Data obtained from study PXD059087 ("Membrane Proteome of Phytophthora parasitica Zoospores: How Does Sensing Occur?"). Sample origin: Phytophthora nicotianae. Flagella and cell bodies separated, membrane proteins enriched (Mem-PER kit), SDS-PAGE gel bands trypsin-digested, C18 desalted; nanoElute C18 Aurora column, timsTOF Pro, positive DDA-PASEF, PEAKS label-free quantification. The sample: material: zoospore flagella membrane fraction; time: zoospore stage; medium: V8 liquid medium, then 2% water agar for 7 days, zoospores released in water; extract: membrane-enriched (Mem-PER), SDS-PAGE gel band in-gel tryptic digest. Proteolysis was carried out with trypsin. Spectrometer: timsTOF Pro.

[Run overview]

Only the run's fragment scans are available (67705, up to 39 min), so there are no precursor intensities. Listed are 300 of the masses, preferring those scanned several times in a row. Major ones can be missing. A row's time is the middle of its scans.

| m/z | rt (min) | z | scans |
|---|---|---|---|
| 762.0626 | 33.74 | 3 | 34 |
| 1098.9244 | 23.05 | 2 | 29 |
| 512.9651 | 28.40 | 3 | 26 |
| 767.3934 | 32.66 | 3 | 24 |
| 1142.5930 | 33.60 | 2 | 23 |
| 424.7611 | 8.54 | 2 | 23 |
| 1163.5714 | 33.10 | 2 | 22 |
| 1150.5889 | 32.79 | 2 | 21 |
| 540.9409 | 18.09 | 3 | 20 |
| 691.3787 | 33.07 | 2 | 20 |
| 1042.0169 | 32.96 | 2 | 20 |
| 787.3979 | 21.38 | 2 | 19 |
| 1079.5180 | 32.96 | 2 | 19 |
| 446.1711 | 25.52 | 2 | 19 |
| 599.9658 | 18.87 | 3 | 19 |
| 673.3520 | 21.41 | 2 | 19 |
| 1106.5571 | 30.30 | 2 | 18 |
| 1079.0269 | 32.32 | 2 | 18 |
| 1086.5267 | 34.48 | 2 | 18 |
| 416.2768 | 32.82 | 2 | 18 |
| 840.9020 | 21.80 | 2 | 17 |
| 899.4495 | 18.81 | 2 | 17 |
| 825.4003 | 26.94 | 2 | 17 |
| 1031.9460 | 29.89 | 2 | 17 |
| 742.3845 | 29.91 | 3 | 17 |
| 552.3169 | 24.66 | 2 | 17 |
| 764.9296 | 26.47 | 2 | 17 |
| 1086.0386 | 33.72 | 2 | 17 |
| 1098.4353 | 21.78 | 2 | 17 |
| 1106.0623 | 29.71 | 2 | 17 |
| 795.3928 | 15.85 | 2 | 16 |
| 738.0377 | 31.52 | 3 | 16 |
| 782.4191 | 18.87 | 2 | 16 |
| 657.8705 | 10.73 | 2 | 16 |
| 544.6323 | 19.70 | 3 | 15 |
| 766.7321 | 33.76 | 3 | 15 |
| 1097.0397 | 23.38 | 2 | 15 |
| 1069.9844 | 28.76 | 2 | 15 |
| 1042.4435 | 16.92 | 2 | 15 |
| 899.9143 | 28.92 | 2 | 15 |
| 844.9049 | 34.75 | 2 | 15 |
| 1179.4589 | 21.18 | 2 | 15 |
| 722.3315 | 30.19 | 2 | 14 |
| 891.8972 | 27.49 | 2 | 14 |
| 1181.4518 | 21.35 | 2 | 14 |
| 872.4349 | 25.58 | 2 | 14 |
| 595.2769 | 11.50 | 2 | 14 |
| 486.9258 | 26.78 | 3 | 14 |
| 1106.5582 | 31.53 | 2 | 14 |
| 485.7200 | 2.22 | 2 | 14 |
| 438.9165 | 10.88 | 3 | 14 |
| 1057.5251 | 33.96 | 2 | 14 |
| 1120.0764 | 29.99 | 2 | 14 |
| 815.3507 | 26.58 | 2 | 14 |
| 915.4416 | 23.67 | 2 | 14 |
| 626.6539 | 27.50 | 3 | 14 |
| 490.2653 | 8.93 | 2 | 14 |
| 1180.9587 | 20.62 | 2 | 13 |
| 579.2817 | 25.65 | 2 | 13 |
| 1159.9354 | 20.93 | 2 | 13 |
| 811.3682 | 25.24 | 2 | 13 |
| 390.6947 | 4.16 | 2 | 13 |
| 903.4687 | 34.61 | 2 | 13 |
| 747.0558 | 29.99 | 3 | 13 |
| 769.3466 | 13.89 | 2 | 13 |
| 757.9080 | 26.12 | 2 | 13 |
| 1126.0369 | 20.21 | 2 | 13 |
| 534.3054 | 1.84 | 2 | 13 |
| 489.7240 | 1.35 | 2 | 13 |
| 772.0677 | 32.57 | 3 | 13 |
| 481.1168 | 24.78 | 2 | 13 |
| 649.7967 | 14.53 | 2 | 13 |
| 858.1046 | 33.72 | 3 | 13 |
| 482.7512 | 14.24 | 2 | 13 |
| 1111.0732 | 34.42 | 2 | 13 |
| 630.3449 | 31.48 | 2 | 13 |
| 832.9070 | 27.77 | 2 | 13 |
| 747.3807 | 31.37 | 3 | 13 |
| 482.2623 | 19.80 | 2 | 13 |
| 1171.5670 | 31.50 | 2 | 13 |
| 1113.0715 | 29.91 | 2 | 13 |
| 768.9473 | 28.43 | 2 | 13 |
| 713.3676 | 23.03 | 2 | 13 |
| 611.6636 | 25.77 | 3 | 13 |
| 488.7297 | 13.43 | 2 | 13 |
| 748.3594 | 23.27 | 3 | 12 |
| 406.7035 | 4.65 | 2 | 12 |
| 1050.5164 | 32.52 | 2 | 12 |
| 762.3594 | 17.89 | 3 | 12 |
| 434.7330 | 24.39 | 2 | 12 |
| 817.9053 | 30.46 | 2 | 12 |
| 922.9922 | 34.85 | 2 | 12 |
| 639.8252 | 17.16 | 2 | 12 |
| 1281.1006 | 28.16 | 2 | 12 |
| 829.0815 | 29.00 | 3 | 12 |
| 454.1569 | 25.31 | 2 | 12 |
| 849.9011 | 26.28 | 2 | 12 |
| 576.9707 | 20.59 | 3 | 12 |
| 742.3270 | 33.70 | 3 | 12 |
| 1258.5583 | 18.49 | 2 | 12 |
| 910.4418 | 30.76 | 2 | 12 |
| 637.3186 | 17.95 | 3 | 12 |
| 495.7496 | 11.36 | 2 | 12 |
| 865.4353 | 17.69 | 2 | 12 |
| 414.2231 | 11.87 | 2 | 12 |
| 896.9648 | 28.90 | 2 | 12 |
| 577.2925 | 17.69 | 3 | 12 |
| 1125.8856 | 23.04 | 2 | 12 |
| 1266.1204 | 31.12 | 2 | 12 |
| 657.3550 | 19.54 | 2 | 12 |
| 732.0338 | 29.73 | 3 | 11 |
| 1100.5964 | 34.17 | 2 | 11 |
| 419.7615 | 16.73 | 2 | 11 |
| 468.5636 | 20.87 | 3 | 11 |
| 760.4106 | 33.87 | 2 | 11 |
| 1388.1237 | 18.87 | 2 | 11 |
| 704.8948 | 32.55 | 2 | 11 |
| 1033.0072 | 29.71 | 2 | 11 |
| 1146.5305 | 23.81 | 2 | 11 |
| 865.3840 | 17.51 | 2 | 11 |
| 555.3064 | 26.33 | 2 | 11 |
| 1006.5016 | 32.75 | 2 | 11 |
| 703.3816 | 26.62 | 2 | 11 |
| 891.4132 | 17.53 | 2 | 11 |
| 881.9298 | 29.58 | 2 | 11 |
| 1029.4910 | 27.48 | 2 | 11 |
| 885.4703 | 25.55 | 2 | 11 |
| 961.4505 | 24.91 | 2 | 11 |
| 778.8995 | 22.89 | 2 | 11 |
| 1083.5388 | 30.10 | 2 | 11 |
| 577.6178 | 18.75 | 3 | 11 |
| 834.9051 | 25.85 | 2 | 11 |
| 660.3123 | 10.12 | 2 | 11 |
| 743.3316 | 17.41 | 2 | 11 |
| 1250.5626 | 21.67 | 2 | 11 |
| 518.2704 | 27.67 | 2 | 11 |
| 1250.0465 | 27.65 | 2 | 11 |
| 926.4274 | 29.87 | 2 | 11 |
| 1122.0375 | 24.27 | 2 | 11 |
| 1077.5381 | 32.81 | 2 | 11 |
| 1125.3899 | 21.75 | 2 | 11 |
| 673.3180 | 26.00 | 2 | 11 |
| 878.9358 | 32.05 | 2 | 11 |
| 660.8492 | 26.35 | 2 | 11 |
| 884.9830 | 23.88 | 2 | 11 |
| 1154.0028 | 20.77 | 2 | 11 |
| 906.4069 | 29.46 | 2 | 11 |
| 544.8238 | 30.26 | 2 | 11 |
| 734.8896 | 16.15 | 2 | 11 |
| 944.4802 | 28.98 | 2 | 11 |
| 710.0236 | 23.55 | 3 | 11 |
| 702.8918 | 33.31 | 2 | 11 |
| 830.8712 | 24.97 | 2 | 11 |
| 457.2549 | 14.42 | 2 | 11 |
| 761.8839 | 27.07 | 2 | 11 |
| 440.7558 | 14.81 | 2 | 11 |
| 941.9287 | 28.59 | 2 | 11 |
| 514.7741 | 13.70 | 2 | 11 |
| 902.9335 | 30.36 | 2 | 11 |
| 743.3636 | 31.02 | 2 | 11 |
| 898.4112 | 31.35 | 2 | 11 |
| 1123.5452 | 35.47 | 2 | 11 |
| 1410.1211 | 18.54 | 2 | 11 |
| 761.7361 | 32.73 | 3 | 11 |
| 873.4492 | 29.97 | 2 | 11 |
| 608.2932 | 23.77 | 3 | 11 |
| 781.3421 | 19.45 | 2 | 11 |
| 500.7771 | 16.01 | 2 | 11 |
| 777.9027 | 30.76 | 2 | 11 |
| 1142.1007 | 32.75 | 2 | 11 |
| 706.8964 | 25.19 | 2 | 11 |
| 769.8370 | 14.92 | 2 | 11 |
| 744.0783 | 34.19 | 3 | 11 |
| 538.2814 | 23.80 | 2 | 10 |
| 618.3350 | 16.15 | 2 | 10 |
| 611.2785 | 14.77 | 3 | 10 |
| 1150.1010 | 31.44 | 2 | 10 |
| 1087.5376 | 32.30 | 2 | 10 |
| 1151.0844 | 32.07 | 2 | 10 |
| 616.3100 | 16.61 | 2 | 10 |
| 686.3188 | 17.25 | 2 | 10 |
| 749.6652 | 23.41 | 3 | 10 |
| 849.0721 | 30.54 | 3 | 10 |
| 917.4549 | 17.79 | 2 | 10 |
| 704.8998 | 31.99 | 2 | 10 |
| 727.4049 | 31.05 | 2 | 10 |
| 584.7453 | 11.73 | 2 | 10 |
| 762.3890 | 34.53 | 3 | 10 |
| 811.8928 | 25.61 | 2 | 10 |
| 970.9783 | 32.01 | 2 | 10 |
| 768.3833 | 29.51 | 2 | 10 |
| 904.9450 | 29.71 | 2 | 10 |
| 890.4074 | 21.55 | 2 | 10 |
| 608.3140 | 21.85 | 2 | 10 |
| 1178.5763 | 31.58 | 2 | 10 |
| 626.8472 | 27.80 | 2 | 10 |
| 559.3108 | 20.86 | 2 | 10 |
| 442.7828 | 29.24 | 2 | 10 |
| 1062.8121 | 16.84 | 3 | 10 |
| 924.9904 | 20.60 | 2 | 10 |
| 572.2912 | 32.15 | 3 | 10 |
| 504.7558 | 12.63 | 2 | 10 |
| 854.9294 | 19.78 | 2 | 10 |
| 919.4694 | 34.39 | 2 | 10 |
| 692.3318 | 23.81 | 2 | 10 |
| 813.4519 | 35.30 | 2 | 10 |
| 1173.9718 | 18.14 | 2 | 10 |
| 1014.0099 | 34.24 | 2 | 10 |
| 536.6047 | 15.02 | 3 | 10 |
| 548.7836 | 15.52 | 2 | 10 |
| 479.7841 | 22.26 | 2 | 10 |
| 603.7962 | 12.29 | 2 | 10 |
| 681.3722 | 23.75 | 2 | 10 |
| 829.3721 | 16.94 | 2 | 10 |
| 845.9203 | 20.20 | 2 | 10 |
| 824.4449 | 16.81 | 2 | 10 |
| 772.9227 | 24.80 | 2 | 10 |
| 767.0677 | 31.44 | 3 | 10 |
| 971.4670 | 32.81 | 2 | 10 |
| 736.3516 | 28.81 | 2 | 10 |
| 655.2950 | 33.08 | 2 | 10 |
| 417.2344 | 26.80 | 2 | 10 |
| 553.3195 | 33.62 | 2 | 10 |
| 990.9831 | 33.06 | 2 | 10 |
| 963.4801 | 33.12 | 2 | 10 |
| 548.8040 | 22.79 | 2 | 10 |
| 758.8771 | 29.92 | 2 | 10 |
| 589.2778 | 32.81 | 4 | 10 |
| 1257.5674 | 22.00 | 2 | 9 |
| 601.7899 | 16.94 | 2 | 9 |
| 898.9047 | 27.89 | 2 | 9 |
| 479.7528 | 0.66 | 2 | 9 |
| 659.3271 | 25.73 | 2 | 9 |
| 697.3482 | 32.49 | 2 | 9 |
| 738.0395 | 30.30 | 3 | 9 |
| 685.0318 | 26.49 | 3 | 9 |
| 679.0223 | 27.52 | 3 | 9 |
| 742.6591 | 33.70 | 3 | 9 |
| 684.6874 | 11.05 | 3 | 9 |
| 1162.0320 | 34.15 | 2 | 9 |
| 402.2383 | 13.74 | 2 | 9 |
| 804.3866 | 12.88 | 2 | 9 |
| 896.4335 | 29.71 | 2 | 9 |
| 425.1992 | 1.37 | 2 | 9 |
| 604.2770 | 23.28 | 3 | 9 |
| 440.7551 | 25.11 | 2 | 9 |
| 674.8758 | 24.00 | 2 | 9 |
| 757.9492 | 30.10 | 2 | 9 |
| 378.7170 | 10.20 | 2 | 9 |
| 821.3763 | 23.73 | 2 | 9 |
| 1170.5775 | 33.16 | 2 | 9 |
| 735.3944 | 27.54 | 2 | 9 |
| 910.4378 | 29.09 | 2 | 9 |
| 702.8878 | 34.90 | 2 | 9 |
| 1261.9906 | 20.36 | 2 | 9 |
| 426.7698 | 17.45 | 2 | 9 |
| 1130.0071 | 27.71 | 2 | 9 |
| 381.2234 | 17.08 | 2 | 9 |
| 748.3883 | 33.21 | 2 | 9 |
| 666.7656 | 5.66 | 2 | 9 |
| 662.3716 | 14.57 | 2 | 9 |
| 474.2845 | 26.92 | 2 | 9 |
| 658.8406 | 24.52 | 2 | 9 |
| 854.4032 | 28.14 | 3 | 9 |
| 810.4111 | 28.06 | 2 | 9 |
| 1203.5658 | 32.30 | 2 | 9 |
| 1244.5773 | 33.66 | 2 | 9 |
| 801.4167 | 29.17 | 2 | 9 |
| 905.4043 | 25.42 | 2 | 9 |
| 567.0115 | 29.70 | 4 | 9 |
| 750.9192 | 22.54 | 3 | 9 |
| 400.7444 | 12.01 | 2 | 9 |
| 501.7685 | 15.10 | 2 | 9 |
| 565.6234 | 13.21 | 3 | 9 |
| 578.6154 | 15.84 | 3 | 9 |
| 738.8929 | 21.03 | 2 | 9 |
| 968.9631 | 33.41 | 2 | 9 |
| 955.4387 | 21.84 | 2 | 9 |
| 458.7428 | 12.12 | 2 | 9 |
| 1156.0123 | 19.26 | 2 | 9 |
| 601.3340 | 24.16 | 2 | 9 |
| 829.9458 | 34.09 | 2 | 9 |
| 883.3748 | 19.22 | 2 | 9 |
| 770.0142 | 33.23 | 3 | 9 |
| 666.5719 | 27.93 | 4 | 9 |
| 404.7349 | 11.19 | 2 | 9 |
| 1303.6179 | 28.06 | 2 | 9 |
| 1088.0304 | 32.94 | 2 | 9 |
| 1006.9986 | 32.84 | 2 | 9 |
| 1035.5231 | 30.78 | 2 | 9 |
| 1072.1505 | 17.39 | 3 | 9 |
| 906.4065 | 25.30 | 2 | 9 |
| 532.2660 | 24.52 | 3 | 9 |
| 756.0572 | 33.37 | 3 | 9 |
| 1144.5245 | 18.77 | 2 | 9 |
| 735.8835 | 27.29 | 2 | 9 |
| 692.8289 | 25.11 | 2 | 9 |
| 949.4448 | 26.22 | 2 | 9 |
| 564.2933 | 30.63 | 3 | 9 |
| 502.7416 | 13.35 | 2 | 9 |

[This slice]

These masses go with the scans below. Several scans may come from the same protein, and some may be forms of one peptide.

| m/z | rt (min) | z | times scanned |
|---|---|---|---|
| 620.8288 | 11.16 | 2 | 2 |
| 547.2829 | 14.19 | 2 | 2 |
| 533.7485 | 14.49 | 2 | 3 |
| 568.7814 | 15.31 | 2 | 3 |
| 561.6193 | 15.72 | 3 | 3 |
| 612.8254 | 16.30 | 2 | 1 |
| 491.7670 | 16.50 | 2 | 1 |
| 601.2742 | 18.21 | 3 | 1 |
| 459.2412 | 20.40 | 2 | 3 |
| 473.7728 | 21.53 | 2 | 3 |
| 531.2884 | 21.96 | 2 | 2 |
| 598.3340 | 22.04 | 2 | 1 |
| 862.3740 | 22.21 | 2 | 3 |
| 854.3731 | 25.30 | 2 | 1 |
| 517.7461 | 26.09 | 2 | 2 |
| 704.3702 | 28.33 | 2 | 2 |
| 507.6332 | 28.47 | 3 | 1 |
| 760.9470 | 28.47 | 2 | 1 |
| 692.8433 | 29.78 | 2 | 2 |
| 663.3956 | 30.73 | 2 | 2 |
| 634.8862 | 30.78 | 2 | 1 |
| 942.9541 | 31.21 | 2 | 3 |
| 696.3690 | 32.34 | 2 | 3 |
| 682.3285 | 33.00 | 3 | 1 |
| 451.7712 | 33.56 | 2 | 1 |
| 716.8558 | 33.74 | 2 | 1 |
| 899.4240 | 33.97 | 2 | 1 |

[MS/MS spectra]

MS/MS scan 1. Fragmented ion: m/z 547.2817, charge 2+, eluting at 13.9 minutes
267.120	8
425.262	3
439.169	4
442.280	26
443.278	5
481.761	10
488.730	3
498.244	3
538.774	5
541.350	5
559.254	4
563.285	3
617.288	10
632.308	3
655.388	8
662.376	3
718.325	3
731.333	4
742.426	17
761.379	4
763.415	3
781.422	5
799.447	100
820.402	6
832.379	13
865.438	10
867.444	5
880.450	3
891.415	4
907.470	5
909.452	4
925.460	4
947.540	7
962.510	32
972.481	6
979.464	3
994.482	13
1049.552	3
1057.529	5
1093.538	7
Best match: MYGSNVPVAR
Conf.: 99%
Source protein: Magnesium and cobalt transporter CorA (L914_20159, W2MA80)
Peak labels:
y8	799.45
y9	962.51
y4	442.28
y7	742.43
y9++	481.76
a2	267.12
y6	655.39
y5	541.35
b4	439.17

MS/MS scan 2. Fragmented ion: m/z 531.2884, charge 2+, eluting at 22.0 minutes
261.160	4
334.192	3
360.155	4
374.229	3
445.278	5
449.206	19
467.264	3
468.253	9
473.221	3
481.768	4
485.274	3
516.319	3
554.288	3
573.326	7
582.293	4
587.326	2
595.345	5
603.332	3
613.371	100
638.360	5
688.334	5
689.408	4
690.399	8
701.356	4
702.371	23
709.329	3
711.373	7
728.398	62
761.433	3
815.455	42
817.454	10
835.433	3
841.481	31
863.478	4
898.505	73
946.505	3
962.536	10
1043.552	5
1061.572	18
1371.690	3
Best match: YGLDPAALNK
Conf.: 99%
Source protein: Purple acid phosphatase (AM587_10017654, A0A0W8C7E9)
Peak labels:
y6	613.37
y9	898.51
y7	728.40
y8	841.48
b4	449.21
p	1061.57
y7-NH3	711.37
b7	688.33
y4	445.28
y2	261.16
PAALN internal	467.26
y5	516.32

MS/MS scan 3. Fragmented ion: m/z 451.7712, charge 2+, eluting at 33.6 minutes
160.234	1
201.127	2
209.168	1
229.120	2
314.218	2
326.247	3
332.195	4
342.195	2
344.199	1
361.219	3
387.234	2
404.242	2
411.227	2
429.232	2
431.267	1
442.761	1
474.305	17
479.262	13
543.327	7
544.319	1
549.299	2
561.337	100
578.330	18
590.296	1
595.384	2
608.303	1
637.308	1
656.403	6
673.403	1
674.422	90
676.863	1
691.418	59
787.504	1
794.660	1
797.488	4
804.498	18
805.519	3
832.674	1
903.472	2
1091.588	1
Best match: DLLSLVSR
Conf.: 99%
Source protein: Magnesium and cobalt transporter CorA (L914_20159, W2MA80)
Peak labels:
y5	561.34
y6	674.42
y4	474.31
y5-H2O	543.33
y6-H2O	656.40
y3	361.22
b2	229.12
b4	429.23
a2	201.13
b4-H2O	411.23
y3-NH3	344.20
y7	787.50
p-H2O++	442.76

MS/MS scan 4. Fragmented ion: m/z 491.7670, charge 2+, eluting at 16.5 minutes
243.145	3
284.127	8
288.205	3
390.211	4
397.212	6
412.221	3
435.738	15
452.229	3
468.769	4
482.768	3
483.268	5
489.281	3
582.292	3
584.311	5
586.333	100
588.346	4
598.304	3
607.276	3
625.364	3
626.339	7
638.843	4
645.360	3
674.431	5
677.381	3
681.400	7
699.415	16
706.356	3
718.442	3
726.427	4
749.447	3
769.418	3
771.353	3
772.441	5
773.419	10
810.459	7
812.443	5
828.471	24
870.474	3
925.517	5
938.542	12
Best match: GPELPNSIR
Conf.: 90%
Source protein: Purple acid phosphatase (AM587_10017654, A0A0W8C7E9)
Peak labels:
y5	586.33
y7	828.47
y6	699.42
b3	284.13
y6-H2O	681.40
y7-H2O	810.46
b4	397.21
y8	925.52
p-NH3++	483.27
y2	288.21
p-H2O++	482.77
y4	489.28
LPNS internal	412.22

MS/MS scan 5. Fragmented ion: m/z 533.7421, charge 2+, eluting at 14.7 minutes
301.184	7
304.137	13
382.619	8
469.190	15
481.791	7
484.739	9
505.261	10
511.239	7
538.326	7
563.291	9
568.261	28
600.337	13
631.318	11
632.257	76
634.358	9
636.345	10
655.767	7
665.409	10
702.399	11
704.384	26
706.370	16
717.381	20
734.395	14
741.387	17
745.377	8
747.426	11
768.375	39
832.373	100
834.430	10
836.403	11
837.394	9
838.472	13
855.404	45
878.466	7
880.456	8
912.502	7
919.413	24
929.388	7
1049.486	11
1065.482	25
Best match: FSSLYM(+15.99)M(+15.99)R
Conf.: 95%
Source protein: Purple acid phosphatase (AM587_10017654, A0A0W8C7E9)
Peak labels:
y6	832.37
y4	632.26
y7-CH4SO	855.40
y6-CH4SO	768.38
y7	919.41
y3	469.19

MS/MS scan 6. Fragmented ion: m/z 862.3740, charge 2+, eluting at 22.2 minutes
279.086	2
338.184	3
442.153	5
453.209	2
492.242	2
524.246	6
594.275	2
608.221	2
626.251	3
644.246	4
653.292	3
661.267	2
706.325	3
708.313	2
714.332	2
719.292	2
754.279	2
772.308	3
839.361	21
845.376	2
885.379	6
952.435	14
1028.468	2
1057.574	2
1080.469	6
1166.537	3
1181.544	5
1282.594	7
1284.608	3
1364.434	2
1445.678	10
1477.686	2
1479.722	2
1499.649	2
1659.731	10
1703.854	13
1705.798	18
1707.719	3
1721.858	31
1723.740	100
Best match: M(+15.99)MYTTQLGEEADYR
Conf.: 55%
Close rivals: MM(+15.99)YTTQLGEEADYR (40%)
Source protein: Purple acid phosphatase (AM587_10017654, A0A0W8C7E9)
Peak labels, assuming the first:
p	1723.74
y7	839.36
y8	952.44
y12	1445.68
y11	1282.59
b7	885.38
y4	524.25
b3	442.15
y10	1181.54
b5	644.25
b6	772.31
y5	653.29
y2	338.18
y3	453.21
y12-H2O++	714.33
b2	279.09
b6-H2O	754.28

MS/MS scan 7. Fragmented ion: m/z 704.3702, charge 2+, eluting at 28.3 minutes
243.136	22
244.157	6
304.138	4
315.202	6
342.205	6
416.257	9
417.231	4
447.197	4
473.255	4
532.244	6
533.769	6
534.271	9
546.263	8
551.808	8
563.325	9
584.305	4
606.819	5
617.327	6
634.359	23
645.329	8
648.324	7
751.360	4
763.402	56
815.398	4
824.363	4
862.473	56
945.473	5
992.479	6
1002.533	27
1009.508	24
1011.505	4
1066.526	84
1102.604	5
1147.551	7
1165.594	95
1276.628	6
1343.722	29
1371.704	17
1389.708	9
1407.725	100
Best match: LEVGM(+15.99)VEAFTAPK
Conf.: 99%
Source protein: Purple acid phosphatase (AM587_10017654, A0A0W8C7E9)
Peak labels:
p	1407.73
y11	1165.59
y10	1066.53
y7	763.40
y8	862.47
y10-CH4SO	1002.53
y9	1009.51
y6	634.36
b2	243.14
y4	416.26
y5	563.33
b5	546.26
b6	645.33
y12-H2O	1276.63
y3	315.20
b3	342.21
y6-NH3	617.33
y10++	533.77
b9	992.48
M(+15.99)VEA internal	447.20

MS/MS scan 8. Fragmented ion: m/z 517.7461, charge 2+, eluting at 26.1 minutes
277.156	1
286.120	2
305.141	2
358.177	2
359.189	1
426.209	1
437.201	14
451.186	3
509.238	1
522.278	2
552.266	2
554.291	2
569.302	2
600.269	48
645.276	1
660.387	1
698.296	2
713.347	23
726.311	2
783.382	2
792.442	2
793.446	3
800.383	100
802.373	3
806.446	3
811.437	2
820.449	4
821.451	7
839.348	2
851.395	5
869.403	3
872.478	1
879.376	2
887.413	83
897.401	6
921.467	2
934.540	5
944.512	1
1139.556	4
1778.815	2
Against scan 5, the neutral mass is about 31.99 Da lighter. Moved by the same mass: that scan's y3 to 437.20, y4 to 600.27, y6 to 800.38, y7 to 887.41.
Best match: FSSLYMMR
Conf.: 99%
Source protein: Purple acid phosphatase (AM587_10017654, A0A0W8C7E9)
Peak labels:
y6	800.38
y7	887.41
y4	600.27
y5	713.35
y3	437.20
y7-H2O	869.40
p-NH3++	509.24
LY internal	277.16

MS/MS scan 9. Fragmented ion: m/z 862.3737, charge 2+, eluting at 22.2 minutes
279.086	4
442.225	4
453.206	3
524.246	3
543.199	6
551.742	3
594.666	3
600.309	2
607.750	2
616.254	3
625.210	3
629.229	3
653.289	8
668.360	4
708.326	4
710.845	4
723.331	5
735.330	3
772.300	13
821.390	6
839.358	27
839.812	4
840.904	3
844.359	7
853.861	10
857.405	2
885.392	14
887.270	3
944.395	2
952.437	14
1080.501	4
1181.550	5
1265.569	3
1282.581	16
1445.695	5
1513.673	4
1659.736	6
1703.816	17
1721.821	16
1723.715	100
Best match: M(+15.99)MYTTQLGEEADYR
Conf.: 65%
Close rivals: MM(+15.99)YTTQLGEEADYR (35%)
Source protein: Purple acid phosphatase (AM587_10017654, A0A0W8C7E9)
Peak labels, assuming the first:
y7	839.36
y11	1282.58
b7	885.39
y8	952.44
b6	772.30
p-NH3++	853.86
y5	653.29
b4	543.20
b7-CH4SO	821.39
y12++	723.33
y10	1181.55
b2	279.09
y9	1080.50
y11-NH3	1265.57
y4	524.25
y3	453.21

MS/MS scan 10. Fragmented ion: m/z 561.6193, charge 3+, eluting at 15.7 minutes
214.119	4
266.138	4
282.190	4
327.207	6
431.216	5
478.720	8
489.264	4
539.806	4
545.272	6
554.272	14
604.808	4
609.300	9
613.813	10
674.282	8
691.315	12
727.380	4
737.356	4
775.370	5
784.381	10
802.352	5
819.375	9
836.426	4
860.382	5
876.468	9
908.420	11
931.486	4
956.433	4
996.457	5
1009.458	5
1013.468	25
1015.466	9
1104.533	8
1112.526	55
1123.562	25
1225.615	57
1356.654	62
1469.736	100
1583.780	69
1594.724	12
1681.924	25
Best match: VNLMLVGHQHSYER
Conf.: 99%
Source protein: Purple acid phosphatase (AM587_10017654, A0A0W8C7E9)
Peak labels:
y12	1469.74
y13	1583.78
y11	1356.65
y10	1225.62
y9	1112.53
y8	1013.47
y5	691.32
y6	819.38
y7++	478.72
y5-NH3	674.28
b3	327.21
y6-NH3	802.35
y7	956.43
b2	214.12

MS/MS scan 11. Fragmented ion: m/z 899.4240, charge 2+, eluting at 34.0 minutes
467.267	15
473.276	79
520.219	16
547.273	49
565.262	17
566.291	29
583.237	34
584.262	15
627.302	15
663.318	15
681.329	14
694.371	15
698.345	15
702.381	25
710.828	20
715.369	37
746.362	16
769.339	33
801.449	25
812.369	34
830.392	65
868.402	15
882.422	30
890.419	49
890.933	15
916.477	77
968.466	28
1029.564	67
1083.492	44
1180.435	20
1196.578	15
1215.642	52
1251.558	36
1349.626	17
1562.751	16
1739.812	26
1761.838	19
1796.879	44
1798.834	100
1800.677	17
Best match: FIAYADMGVDPAPAATST
Conf.: 90%
Source protein: Purple acid phosphatase (AM587_10017654, A0A0W8C7E9)
Peak labels:
y9	830.39
p-H2O++	890.42
y6	547.27
b10	1083.49
y8	715.37
b12	1251.56
b7	812.37
b5	566.29
b9	968.47
b6-H2O	663.32
b6	681.33

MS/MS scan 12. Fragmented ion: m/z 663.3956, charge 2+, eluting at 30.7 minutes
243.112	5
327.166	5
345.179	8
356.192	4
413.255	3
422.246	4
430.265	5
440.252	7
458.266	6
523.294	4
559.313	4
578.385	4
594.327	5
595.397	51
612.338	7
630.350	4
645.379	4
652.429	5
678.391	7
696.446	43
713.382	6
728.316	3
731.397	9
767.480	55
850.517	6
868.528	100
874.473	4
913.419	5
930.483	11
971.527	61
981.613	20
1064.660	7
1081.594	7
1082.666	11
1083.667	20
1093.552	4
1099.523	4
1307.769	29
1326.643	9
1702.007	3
Best match: GSVTLTATPPLLR
Conf.: 99%
Source protein: Purple acid phosphatase (AM587_10017654, A0A0W8C7E9)
Peak labels:
y8	868.53
y7	767.48
y5	595.40
y6	696.45
y9	981.61
y10	1082.67
b8	731.40
b4	345.18
b5-H2O	440.25
y10-H2O	1064.66
b7-H2O	612.34
b8-H2O	713.38
y8-H2O	850.52
b5	458.27
b4-H2O	327.17
b7	630.35
b6	559.31

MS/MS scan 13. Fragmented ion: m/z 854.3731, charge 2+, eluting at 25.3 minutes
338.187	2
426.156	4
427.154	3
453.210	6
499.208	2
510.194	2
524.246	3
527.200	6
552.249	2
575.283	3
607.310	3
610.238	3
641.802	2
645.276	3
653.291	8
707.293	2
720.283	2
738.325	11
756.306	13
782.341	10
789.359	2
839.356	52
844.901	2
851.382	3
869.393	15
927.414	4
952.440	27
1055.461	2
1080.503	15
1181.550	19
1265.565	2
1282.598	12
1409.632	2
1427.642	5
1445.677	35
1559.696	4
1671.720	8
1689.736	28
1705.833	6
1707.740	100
Best match: MMYTTQLGEEADYR
Conf.: 99%
Source protein: Purple acid phosphatase (AM587_10017654, A0A0W8C7E9)
Peak labels:
p	1707.74
y7	839.36
y12	1445.68
y8	952.44
y10	1181.55
y9	1080.50
b7	869.39
b6	756.31
y11	1282.60
y6	782.34
y5	653.29
b4	527.20
y3	453.21
y12-H2O	1427.64
b3	426.16
y13-NH3	1559.70
b7-H2O	851.38
y4	524.25
b5-H2O	610.24
y2	338.19
y11-NH3	1265.57
b9	1055.46
a4	499.21
y11++	641.80

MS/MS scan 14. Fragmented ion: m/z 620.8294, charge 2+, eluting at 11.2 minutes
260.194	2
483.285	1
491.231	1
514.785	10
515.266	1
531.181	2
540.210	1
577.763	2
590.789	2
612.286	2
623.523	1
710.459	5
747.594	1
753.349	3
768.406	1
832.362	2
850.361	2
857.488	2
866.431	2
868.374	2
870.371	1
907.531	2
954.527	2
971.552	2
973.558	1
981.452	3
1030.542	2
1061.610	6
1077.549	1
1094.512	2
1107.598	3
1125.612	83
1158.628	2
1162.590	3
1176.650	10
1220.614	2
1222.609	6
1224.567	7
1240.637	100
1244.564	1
Best match: DPGNM(+15.99)HTVILK
Conf.: 90%
Source protein: Purple acid phosphatase (AM587_10017654, A0A0W8C7E9)
Peak labels:
p	1240.64
y10	1125.61
y9++	514.79
y10-CH4SO	1061.61
y6	710.46
y10-H2O	1107.60
b9	981.45
b8-H2O	850.36
b10	1094.51
b10-CH4SO	1030.54
y8	971.55
b8	868.37
b5	531.18
y7	857.49
y2	260.19
b9++	491.23

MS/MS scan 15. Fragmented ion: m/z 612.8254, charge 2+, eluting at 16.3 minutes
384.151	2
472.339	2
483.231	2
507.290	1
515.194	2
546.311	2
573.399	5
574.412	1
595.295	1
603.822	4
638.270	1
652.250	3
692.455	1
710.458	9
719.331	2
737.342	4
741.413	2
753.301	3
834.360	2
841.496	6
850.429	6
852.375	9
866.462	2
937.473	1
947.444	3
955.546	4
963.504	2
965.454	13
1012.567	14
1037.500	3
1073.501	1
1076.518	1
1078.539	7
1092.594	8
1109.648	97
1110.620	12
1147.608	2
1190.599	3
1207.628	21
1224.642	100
Compared with scan 14, the neutral mass is about 16.01 Da lighter. Shared peaks include scan 14's y6. Shifted by that mass, divided by the ion's charge: that scan's b8 to 852.38, b9 to 965.45, b9++ to 483.23, y7 to 841.50, y8 to 955.55.
Best match: DPGNMHTVILK
Conf.: 99%
Source protein: Purple acid phosphatase (AM587_10017654, A0A0W8C7E9)
Peak labels:
p	1224.64
y9	1012.57
b9	965.45
y6	710.46
b8	852.38
y10-NH3	1092.59
b10	1078.54
y7	841.50
y5	573.40
y8	955.55
p-H2O++	603.82
b7	753.30
b9-H2O	947.44
b6	652.25
b8-H2O	834.36
b9++	483.23
b5	515.19
b4	384.15
y10-H2O++	546.31
PGNMHT internal	638.27

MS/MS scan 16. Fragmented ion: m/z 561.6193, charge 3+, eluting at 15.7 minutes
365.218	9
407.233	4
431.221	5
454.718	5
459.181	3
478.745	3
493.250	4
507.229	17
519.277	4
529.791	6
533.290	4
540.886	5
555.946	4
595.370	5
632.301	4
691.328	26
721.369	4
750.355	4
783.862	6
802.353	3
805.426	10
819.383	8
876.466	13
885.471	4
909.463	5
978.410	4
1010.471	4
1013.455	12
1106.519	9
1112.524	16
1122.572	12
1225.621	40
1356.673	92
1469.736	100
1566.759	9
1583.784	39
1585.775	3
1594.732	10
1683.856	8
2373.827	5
The same precursor as scan 10 and at about the same time. Shared peaks include that scan's y5, y6, y8, y9, y10, y11, y12 and y13.
Best match: VNLMLVGHQHSYER
Conf.: 99%
Source protein: Purple acid phosphatase (AM587_10017654, A0A0W8C7E9)
Peak labels:
y12	1469.74
y11	1356.67
y10	1225.62
y13	1583.78
y5	691.33
y8++	507.23
y9	1112.52
y8	1013.46
y13-NH3	1566.76
y6	819.38
p-NH3+++	555.95
y6-NH3	802.35

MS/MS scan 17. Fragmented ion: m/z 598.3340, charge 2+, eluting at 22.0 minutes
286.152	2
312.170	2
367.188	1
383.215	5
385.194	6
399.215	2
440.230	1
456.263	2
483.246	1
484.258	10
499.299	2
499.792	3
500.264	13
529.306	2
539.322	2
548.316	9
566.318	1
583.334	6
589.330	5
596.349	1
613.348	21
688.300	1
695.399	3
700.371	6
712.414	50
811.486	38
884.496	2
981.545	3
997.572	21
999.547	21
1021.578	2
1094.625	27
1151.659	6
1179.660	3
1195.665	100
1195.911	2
Best match: TPWVVLTSHR
Conf.: 99%
Source protein: Purple acid phosphatase (AM587_10017654, A0A0W8C7E9)
Peak labels:
y6	712.41
y7	811.49
y9	1094.63
y8	997.57
y5	613.35
y4	500.26
b4	484.26
b3	385.19
b5	583.33
p-H2O++	589.33
PWV internal	383.22
y6-NH3	695.40
b9	1021.58
a4	456.26
b8	884.50
y3	399.22
y4-NH3	483.25
b3-H2O	367.19

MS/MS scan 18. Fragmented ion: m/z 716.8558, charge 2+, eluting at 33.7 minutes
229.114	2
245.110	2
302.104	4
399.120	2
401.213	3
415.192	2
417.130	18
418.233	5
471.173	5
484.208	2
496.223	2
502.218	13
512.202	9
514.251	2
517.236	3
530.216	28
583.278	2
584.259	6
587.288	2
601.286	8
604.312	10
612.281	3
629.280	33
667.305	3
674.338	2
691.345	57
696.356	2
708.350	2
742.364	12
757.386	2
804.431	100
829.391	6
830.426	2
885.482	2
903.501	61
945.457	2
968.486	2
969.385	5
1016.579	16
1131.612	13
Best match: DGEDLVISWN(+0.98)GVK
Conf.: 85%
Source protein: Purple acid phosphatase (AM587_10017654, A0A0W8C7E9)
Peak labels:
y7	804.43
y8	903.50
y6	691.35
b6	629.28
b5	530.22
b4	417.13
y9	1016.58
y10	1131.61
a5	502.22
b7	742.36
y5	604.31
b5-H2O	512.20
a6	601.29
b8	829.39
y4	418.23
b3	302.10
y4-NH3	401.21
y8-H2O	885.48
y5-NH3	587.29
b4-H2O	399.12
p-NH3++	708.35

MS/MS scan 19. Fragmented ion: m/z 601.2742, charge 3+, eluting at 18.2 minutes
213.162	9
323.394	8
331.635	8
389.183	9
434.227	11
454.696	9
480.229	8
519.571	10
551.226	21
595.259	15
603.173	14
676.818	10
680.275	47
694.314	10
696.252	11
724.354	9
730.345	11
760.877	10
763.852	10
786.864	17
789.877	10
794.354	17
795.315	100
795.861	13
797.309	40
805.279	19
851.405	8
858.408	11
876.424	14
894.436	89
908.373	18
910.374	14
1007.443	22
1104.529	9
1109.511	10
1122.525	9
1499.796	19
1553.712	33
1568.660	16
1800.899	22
Best match: DVQDHVTVIDETC(+57.02)DR
Conf.: 99%
Source protein: Magnesium and cobalt transporter CorA (L914_20159, W2MA80)
Peak labels:
b8	894.44
y5	680.28
y8	1007.44
y4	551.23
y7	908.37
y13++	794.35
p-H2O+++	595.26
b8-H2O	876.42
b12++	676.82
b6	694.31
y7++	454.70
b7-H2O++	389.18
b10	1122.53
b10-H2O	1104.53
y5-H2O++	331.64

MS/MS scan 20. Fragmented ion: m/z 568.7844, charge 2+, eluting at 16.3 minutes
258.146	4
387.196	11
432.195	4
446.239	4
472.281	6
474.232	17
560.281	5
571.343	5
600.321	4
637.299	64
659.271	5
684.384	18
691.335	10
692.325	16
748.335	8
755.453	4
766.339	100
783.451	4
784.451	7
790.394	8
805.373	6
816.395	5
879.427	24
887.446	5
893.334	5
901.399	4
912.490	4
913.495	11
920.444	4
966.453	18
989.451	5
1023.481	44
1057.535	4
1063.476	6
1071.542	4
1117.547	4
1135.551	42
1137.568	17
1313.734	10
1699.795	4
Best match: LGSIEYSPDR
Conf.: 99%
Source protein: Magnesium and cobalt transporter CorA (L914_20159, W2MA80)
Peak labels:
y6	766.34
y5	637.30
y9	1023.48
y7	879.43
y8	966.45
y4	474.23
y3	387.20
y6-H2O	748.34
b3	258.15
Further peaks fit a co-eluting peptide: RVGSLGNVEVGEDGSVK, 3+, precursor 567.96. Ions: b7 684.38, b8 783.45, y8 790.39, b9 912.49

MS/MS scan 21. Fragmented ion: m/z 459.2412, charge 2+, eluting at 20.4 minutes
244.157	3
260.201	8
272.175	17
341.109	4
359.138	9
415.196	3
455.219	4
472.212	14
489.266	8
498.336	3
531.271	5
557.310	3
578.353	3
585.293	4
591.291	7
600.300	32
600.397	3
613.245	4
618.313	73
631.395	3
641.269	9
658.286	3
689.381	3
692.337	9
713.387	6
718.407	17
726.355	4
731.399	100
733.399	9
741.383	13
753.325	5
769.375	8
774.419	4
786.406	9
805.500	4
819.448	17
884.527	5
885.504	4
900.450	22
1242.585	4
Best match: WLENDLK
Conf.: 95%
Source protein: Purple acid phosphatase (AM587_10017654, A0A0W8C7E9)
Peak labels:
y6	731.40
y5	618.31
y5-H2O	600.30
a2	272.18
y4	489.27
y2	260.20
y6-H2O	713.39
b5	658.29

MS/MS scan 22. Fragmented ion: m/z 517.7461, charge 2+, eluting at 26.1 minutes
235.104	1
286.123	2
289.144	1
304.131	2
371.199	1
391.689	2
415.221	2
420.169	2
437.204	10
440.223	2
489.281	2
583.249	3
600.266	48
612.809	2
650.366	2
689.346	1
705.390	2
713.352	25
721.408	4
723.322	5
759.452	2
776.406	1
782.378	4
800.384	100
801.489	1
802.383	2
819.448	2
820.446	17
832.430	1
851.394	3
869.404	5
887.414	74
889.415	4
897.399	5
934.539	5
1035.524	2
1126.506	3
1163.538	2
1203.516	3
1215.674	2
Same precursor as scan 8 and at about the same time. Recurring here: scan 8's y3, y4, y5, y6 and y7.
Best match: FSSLYMMR
Conf.: 99%
Source protein: Purple acid phosphatase (AM587_10017654, A0A0W8C7E9)
Peak labels:
y6	800.38
y7	887.41
y4	600.27
y5	713.35
y3	437.20
y7-H2O	869.40
y6-H2O	782.38
b3-H2O	304.13
y6-H2O++	391.69

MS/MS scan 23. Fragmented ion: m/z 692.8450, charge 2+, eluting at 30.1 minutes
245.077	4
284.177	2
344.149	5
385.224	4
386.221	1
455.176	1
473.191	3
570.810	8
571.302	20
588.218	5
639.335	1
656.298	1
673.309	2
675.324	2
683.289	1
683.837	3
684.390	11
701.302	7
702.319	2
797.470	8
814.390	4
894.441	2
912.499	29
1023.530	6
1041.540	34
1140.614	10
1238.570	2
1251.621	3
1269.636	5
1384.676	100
Best match: DEVEDLLWTHK
Conf.: 99%
Source protein: Purple acid phosphatase (AM587_10017654, A0A0W8C7E9)
Peak labels:
p	1384.68
y8	1041.54
y7	912.50
y4	571.30
y5	684.39
y9	1140.61
y9++	570.81
y6	797.47
b6	701.30
y8-H2O	1023.53
b5	588.22
b3	344.15
y10	1269.64
b2	245.08
b7	814.39
y3	385.22
b4	473.19
p-H2O++	683.84
a6	673.31
y2	284.18
b10	1238.57
b6-H2O	683.29
b4-H2O	455.18

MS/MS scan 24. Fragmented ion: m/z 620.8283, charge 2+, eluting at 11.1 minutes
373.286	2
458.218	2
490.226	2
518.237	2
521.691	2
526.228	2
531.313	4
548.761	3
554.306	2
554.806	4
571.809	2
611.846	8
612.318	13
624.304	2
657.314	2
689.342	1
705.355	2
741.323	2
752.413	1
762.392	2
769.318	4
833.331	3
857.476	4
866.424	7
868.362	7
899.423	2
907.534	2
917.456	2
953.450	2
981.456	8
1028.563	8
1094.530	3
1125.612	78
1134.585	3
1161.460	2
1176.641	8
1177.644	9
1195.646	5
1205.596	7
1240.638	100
The same precursor as scan 14 and at about the same time. The peaks in common include that scan's b8, b9, b10, y7 and y10.
Best match: DPGNM(+15.99)HTVILK
Conf.: 95%
Source protein: Purple acid phosphatase (AM587_10017654, A0A0W8C7E9)
Peak labels:
p	1240.64
y10	1125.61
p-NH3++	612.32
b9	981.46
y9	1028.56
b8	868.36
y7	857.48
b10	1094.53
y3	373.29
y10-H2O++	554.31
a9	953.45
y8-CH4SO	907.53
b9-CH4SO	917.46

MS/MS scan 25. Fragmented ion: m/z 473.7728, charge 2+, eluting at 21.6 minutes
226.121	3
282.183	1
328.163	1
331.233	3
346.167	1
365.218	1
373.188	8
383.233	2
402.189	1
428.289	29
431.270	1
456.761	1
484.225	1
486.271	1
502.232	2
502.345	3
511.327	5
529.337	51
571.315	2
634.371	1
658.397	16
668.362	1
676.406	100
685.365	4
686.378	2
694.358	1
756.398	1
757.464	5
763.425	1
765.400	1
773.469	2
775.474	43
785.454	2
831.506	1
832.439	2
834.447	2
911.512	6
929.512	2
Best match: GNVFTPLAK
Conf.: 99%
Source protein: Purple acid phosphatase (AM587_10017654, A0A0W8C7E9)
Peak labels:
y6	676.41
y5	529.34
y7	775.47
y4	428.29
y6-H2O	658.40
y5-H2O	511.33
y7-H2O	757.46
y3	331.23
TPLA internal	383.23
b5-NH3	502.23
PLA internal	282.18

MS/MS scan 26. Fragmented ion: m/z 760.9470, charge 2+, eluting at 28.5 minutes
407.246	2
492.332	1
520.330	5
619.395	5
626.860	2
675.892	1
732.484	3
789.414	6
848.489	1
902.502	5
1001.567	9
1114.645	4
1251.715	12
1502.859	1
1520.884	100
Best match: GLVHIVIGSAGAGLEK
Conf.: 90%
Source protein: Purple acid phosphatase (AM587_10017654, A0A0W8C7E9)
Peak labels:
p	1520.88
y13	1251.72
y11	1001.57
y9	789.41
y10	902.50
b6	619.40
b5	520.33
y12	1114.65
b7	732.48
b4	407.25
y14++	675.89
a5	492.33

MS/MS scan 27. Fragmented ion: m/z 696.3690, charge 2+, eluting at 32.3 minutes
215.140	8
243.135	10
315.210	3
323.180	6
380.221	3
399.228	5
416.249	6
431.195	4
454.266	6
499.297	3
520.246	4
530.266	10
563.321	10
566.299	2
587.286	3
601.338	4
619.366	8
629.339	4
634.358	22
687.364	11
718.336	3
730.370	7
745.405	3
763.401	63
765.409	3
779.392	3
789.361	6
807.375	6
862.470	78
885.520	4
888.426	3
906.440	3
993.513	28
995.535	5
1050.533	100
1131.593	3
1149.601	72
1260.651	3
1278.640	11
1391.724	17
Against scan 7, this peptide measures about 16.00 Da lighter. The peaks in common include that scan's b2, y4, y5, y6, y7 and y8. Shifted by that mass: scan 7's b5 to 530.27, b6 to 629.34, y9 to 993.51, y10 to 1050.53, y11 to 1149.60.
Best match: LEVGMVEAFTAPK
Conf.: 99%
Source protein: Purple acid phosphatase (AM587_10017654, A0A0W8C7E9)
Peak labels:
y10	1050.53
y8	862.47
y11	1149.60
y7	763.40
y9	993.51
y6	634.36
p	1391.72
y12	1278.64
p-H2O++	687.36
b5	530.27
y5	563.32
b2	243.14
a2	215.14
y4	416.25
b4	399.23
a6	601.34
b6	629.34
MVEA internal	431.20
y11-H2O	1131.59
y11-H2O++	566.30

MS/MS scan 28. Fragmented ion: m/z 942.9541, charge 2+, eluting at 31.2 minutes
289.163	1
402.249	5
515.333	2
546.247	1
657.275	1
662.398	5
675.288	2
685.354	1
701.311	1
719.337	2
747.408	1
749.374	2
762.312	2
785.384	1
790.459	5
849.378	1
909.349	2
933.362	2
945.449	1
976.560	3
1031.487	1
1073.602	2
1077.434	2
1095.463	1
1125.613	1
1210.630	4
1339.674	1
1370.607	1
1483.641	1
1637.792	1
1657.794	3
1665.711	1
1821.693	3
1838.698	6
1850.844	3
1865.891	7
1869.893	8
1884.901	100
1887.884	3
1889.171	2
Best match: IDSTEESM(+15.99)SVQFILNR
Conf.: 99%
Source protein: Purple acid phosphatase (AM587_10017654, A0A0W8C7E9)
Peak labels:
p	1884.90
y3	402.25
y5	662.40
y6	790.46
y10	1210.63
y8	976.56
b6	675.29
y4	515.33
b8	909.35
b10-H2O	1077.43
b7	762.31
y2	289.16
b5	546.25
b10	1095.46
y11	1339.67
b6-H2O	657.28
y13++	785.38
b13	1483.64

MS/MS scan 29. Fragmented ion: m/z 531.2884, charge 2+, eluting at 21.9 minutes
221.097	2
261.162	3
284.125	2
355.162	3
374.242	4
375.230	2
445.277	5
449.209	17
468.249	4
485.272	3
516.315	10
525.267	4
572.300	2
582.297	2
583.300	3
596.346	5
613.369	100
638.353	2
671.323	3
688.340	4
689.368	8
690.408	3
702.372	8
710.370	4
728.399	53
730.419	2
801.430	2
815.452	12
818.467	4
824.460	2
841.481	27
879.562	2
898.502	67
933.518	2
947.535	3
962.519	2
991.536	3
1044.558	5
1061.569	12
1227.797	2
The same precursor as scan 2 and at about the same time. Shared peaks include scan 2's b4, b7, y4, y5, y6, y7, y8 and y9.
Best match: YGLDPAALNK
Conf.: 99%
Source protein: Purple acid phosphatase (AM587_10017654, A0A0W8C7E9)
Peak labels:
y6	613.37
y9	898.50
y7	728.40
y8	841.48
b4	449.21
p	1061.57
y5	516.32
y6-NH3	596.35
y4	445.28
y3	374.24
b7	688.34
DPAA internal	355.16
y8-NH3	824.46
b8	801.43
DPA internal	284.13

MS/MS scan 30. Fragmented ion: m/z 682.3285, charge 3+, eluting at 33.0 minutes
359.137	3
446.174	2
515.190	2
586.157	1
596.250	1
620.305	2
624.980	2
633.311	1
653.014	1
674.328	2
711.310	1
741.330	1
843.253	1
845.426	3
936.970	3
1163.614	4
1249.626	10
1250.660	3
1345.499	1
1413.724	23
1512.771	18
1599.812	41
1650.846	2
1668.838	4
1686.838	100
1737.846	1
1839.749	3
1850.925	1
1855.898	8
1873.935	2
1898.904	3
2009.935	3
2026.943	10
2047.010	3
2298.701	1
Best match: DGWSSVYSFVSRPDESVK
Conf.: 90%
Source protein: Purple acid phosphatase (AM587_10017654, A0A0W8C7E9)
Peak labels:
y15	1686.84
y14	1599.81
y12	1413.72
y13	1512.77
y16-NH3	1855.90
y15-H2O	1668.84
y10	1163.61
b3	359.14
b17	1898.90
y11	1250.66
y16++	936.97
b5-H2O	515.19
y16+++	624.98
y6	674.33
b4	446.17

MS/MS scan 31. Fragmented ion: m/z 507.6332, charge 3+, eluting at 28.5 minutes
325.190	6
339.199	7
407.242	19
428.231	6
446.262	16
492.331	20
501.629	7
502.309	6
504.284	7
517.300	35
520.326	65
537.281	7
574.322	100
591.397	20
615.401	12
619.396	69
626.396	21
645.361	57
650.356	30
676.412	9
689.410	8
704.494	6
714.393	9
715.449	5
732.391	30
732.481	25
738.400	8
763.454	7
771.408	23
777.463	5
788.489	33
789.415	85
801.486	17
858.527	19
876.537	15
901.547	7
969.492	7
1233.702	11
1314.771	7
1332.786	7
The same neutral mass as scan 26, in a different charge state and at about the same time. Shared peaks include scan 26's b4, b5, b6, b7 and y9.
Best match: GLVHIVIGSAGAGLEK
Conf.: 99%
Source protein: Purple acid phosphatase (AM587_10017654, A0A0W8C7E9)
Peak labels:
y6	574.32
y9	789.42
b6	619.40
b5	520.33
y7	645.36
y5	517.30
y8	732.39
b7	732.48
y9-H2O	771.41
a6	591.40
a5	492.33
b9-H2O	858.53
b4	407.24
y4	446.26
b9	876.54
y13-H2O	1233.70
p-H2O+++	501.63

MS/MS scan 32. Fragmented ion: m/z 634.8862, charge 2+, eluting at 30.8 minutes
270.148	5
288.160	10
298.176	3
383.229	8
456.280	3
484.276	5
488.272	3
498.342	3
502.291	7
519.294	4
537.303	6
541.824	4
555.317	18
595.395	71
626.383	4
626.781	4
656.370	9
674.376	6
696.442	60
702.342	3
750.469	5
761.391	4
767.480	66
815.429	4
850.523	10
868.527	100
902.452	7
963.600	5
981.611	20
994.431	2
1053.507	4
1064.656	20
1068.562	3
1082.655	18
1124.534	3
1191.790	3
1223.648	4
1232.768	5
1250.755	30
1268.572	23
Relative to scan 12, the neutral mass is about 57.02 Da lighter. Shared peaks include scan 12's y5, y6, y7, y8, y9 and y10. Moved by the same mass: scan 12's b4 to 288.16 (b3 here), b6 to 502.29 (b5 here), b8 to 674.38 (b7 here).
Best match: SVTLTATPPLLR
Conf.: 99%
Source protein: Purple acid phosphatase (AM587_10017654, A0A0W8C7E9)
Peak labels:
y8	868.53
y5	595.40
y7	767.48
y6	696.44
y10-H2O	1064.66
y9	981.61
y10	1082.66
b6-H2O	555.32
y8-H2O	850.52
b3	288.16
b7-H2O	656.37
b4-H2O	383.23
b5	502.29
b7	674.38
b3-H2O	270.15
b5-H2O	484.28
y9-H2O	963.60
y4	498.34

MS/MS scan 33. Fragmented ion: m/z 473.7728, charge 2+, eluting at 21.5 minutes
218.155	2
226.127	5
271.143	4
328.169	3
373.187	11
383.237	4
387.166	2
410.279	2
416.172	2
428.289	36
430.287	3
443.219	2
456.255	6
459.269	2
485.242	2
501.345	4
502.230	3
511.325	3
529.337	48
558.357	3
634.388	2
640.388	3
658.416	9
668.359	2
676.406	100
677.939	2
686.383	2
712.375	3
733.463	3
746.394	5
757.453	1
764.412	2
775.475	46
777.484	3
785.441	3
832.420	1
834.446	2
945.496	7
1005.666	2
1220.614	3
The same precursor as scan 25 and at about the same time. Recurring here: scan 25's y4, y5, y6 and y7.
Best match: GNVFTPLAK
Conf.: 99%
Source protein: Purple acid phosphatase (AM587_10017654, A0A0W8C7E9)
Peak labels:
y6	676.41
y5	529.34
y7	775.48
y4	428.29
b3	271.14
y5-H2O	511.33
b5-NH3	502.23
b7-NH3	712.38
y4-H2O	410.28

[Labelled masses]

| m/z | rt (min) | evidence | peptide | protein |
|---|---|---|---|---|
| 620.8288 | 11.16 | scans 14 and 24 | DPGNM(+15.99)HTVILK | Purple acid phosphatase (A0A0W8C7E9) |
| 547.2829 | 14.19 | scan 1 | MYGSNVPVAR | Magnesium and cobalt transporter CorA (W2MA80) |
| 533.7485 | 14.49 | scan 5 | FSSLYM(+15.99)M(+15.99)R | Purple acid phosphatase (A0A0W8C7E9) |
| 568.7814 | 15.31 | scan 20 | LGSIEYSPDR | Magnesium and cobalt transporter CorA (W2MA80) |
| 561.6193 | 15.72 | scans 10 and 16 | VNLMLVGHQHSYER | Purple acid phosphatase (A0A0W8C7E9) |
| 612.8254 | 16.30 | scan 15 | DPGNMHTVILK | Purple acid phosphatase (A0A0W8C7E9) |
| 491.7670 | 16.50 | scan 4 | GPELPNSIR | Purple acid phosphatase (A0A0W8C7E9) |
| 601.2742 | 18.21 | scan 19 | DVQDHVTVIDETC(+57.02)DR | Magnesium and cobalt transporter CorA (W2MA80) |
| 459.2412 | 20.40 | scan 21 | WLENDLK | Purple acid phosphatase (A0A0W8C7E9) |
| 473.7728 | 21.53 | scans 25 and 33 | GNVFTPLAK | Purple acid phosphatase (A0A0W8C7E9) |
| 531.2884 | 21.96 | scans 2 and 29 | YGLDPAALNK | Purple acid phosphatase (A0A0W8C7E9) |
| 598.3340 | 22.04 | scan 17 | TPWVVLTSHR | Purple acid phosphatase (A0A0W8C7E9) |
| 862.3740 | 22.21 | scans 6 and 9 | M(+15.99)MYTTQLGEEADYR (site uncertain) | Purple acid phosphatase (A0A0W8C7E9) |
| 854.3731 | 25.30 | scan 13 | MMYTTQLGEEADYR | Purple acid phosphatase (A0A0W8C7E9) |
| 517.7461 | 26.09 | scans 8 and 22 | FSSLYMMR | Purple acid phosphatase (A0A0W8C7E9) |
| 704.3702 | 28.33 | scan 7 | LEVGM(+15.99)VEAFTAPK | Purple acid phosphatase (A0A0W8C7E9) |
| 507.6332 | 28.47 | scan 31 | GLVHIVIGSAGAGLEK | Purple acid phosphatase (A0A0W8C7E9) |
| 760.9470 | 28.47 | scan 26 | GLVHIVIGSAGAGLEK | Purple acid phosphatase (A0A0W8C7E9) |
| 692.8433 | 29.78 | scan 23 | DEVEDLLWTHK | Purple acid phosphatase (A0A0W8C7E9) |
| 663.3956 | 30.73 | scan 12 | GSVTLTATPPLLR | Purple acid phosphatase (A0A0W8C7E9) |
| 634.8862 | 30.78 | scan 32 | SVTLTATPPLLR | Purple acid phosphatase (A0A0W8C7E9) |
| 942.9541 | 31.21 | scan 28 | IDSTEESM(+15.99)SVQFILNR | Purple acid phosphatase (A0A0W8C7E9) |
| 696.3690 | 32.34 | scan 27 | LEVGMVEAFTAPK | Purple acid phosphatase (A0A0W8C7E9) |
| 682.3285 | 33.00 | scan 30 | DGWSSVYSFVSRPDESVK | Purple acid phosphatase (A0A0W8C7E9) |
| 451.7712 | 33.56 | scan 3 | DLLSLVSR | Magnesium and cobalt transporter CorA (W2MA80) |
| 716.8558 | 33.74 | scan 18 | DGEDLVISWN(+0.98)GVK | Purple acid phosphatase (A0A0W8C7E9) |
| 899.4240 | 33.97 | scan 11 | FIAYADMGVDPAPAATST | Purple acid phosphatase (A0A0W8C7E9) |

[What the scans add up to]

- Scans 1, 3, 19 and 20: 4 peptides of Magnesium and cobalt transporter CorA (L914_20159, W2MA80). These scans cover residues 77-84, 205-224 and 482-496 of its 581 residues.
- Scans 2, 4, 5, 6, 7, 8, 9, 10, 11, 12, 13, 14, 15, 16, 17, 18, 21, 22, 23, 24, 25, 26, 27, 28, 29, 30, 31, 32 and 33: 18 peptides of Purple acid phosphatase (AM587_10017654, A0A0W8C7E9). These scans cover residues 77-102, 139-155, 169-190, 219-228, 257-267, 284-301, 305-322, 463-469, 476-499, 506-530, 545-560 and 583-598 of its 612 residues.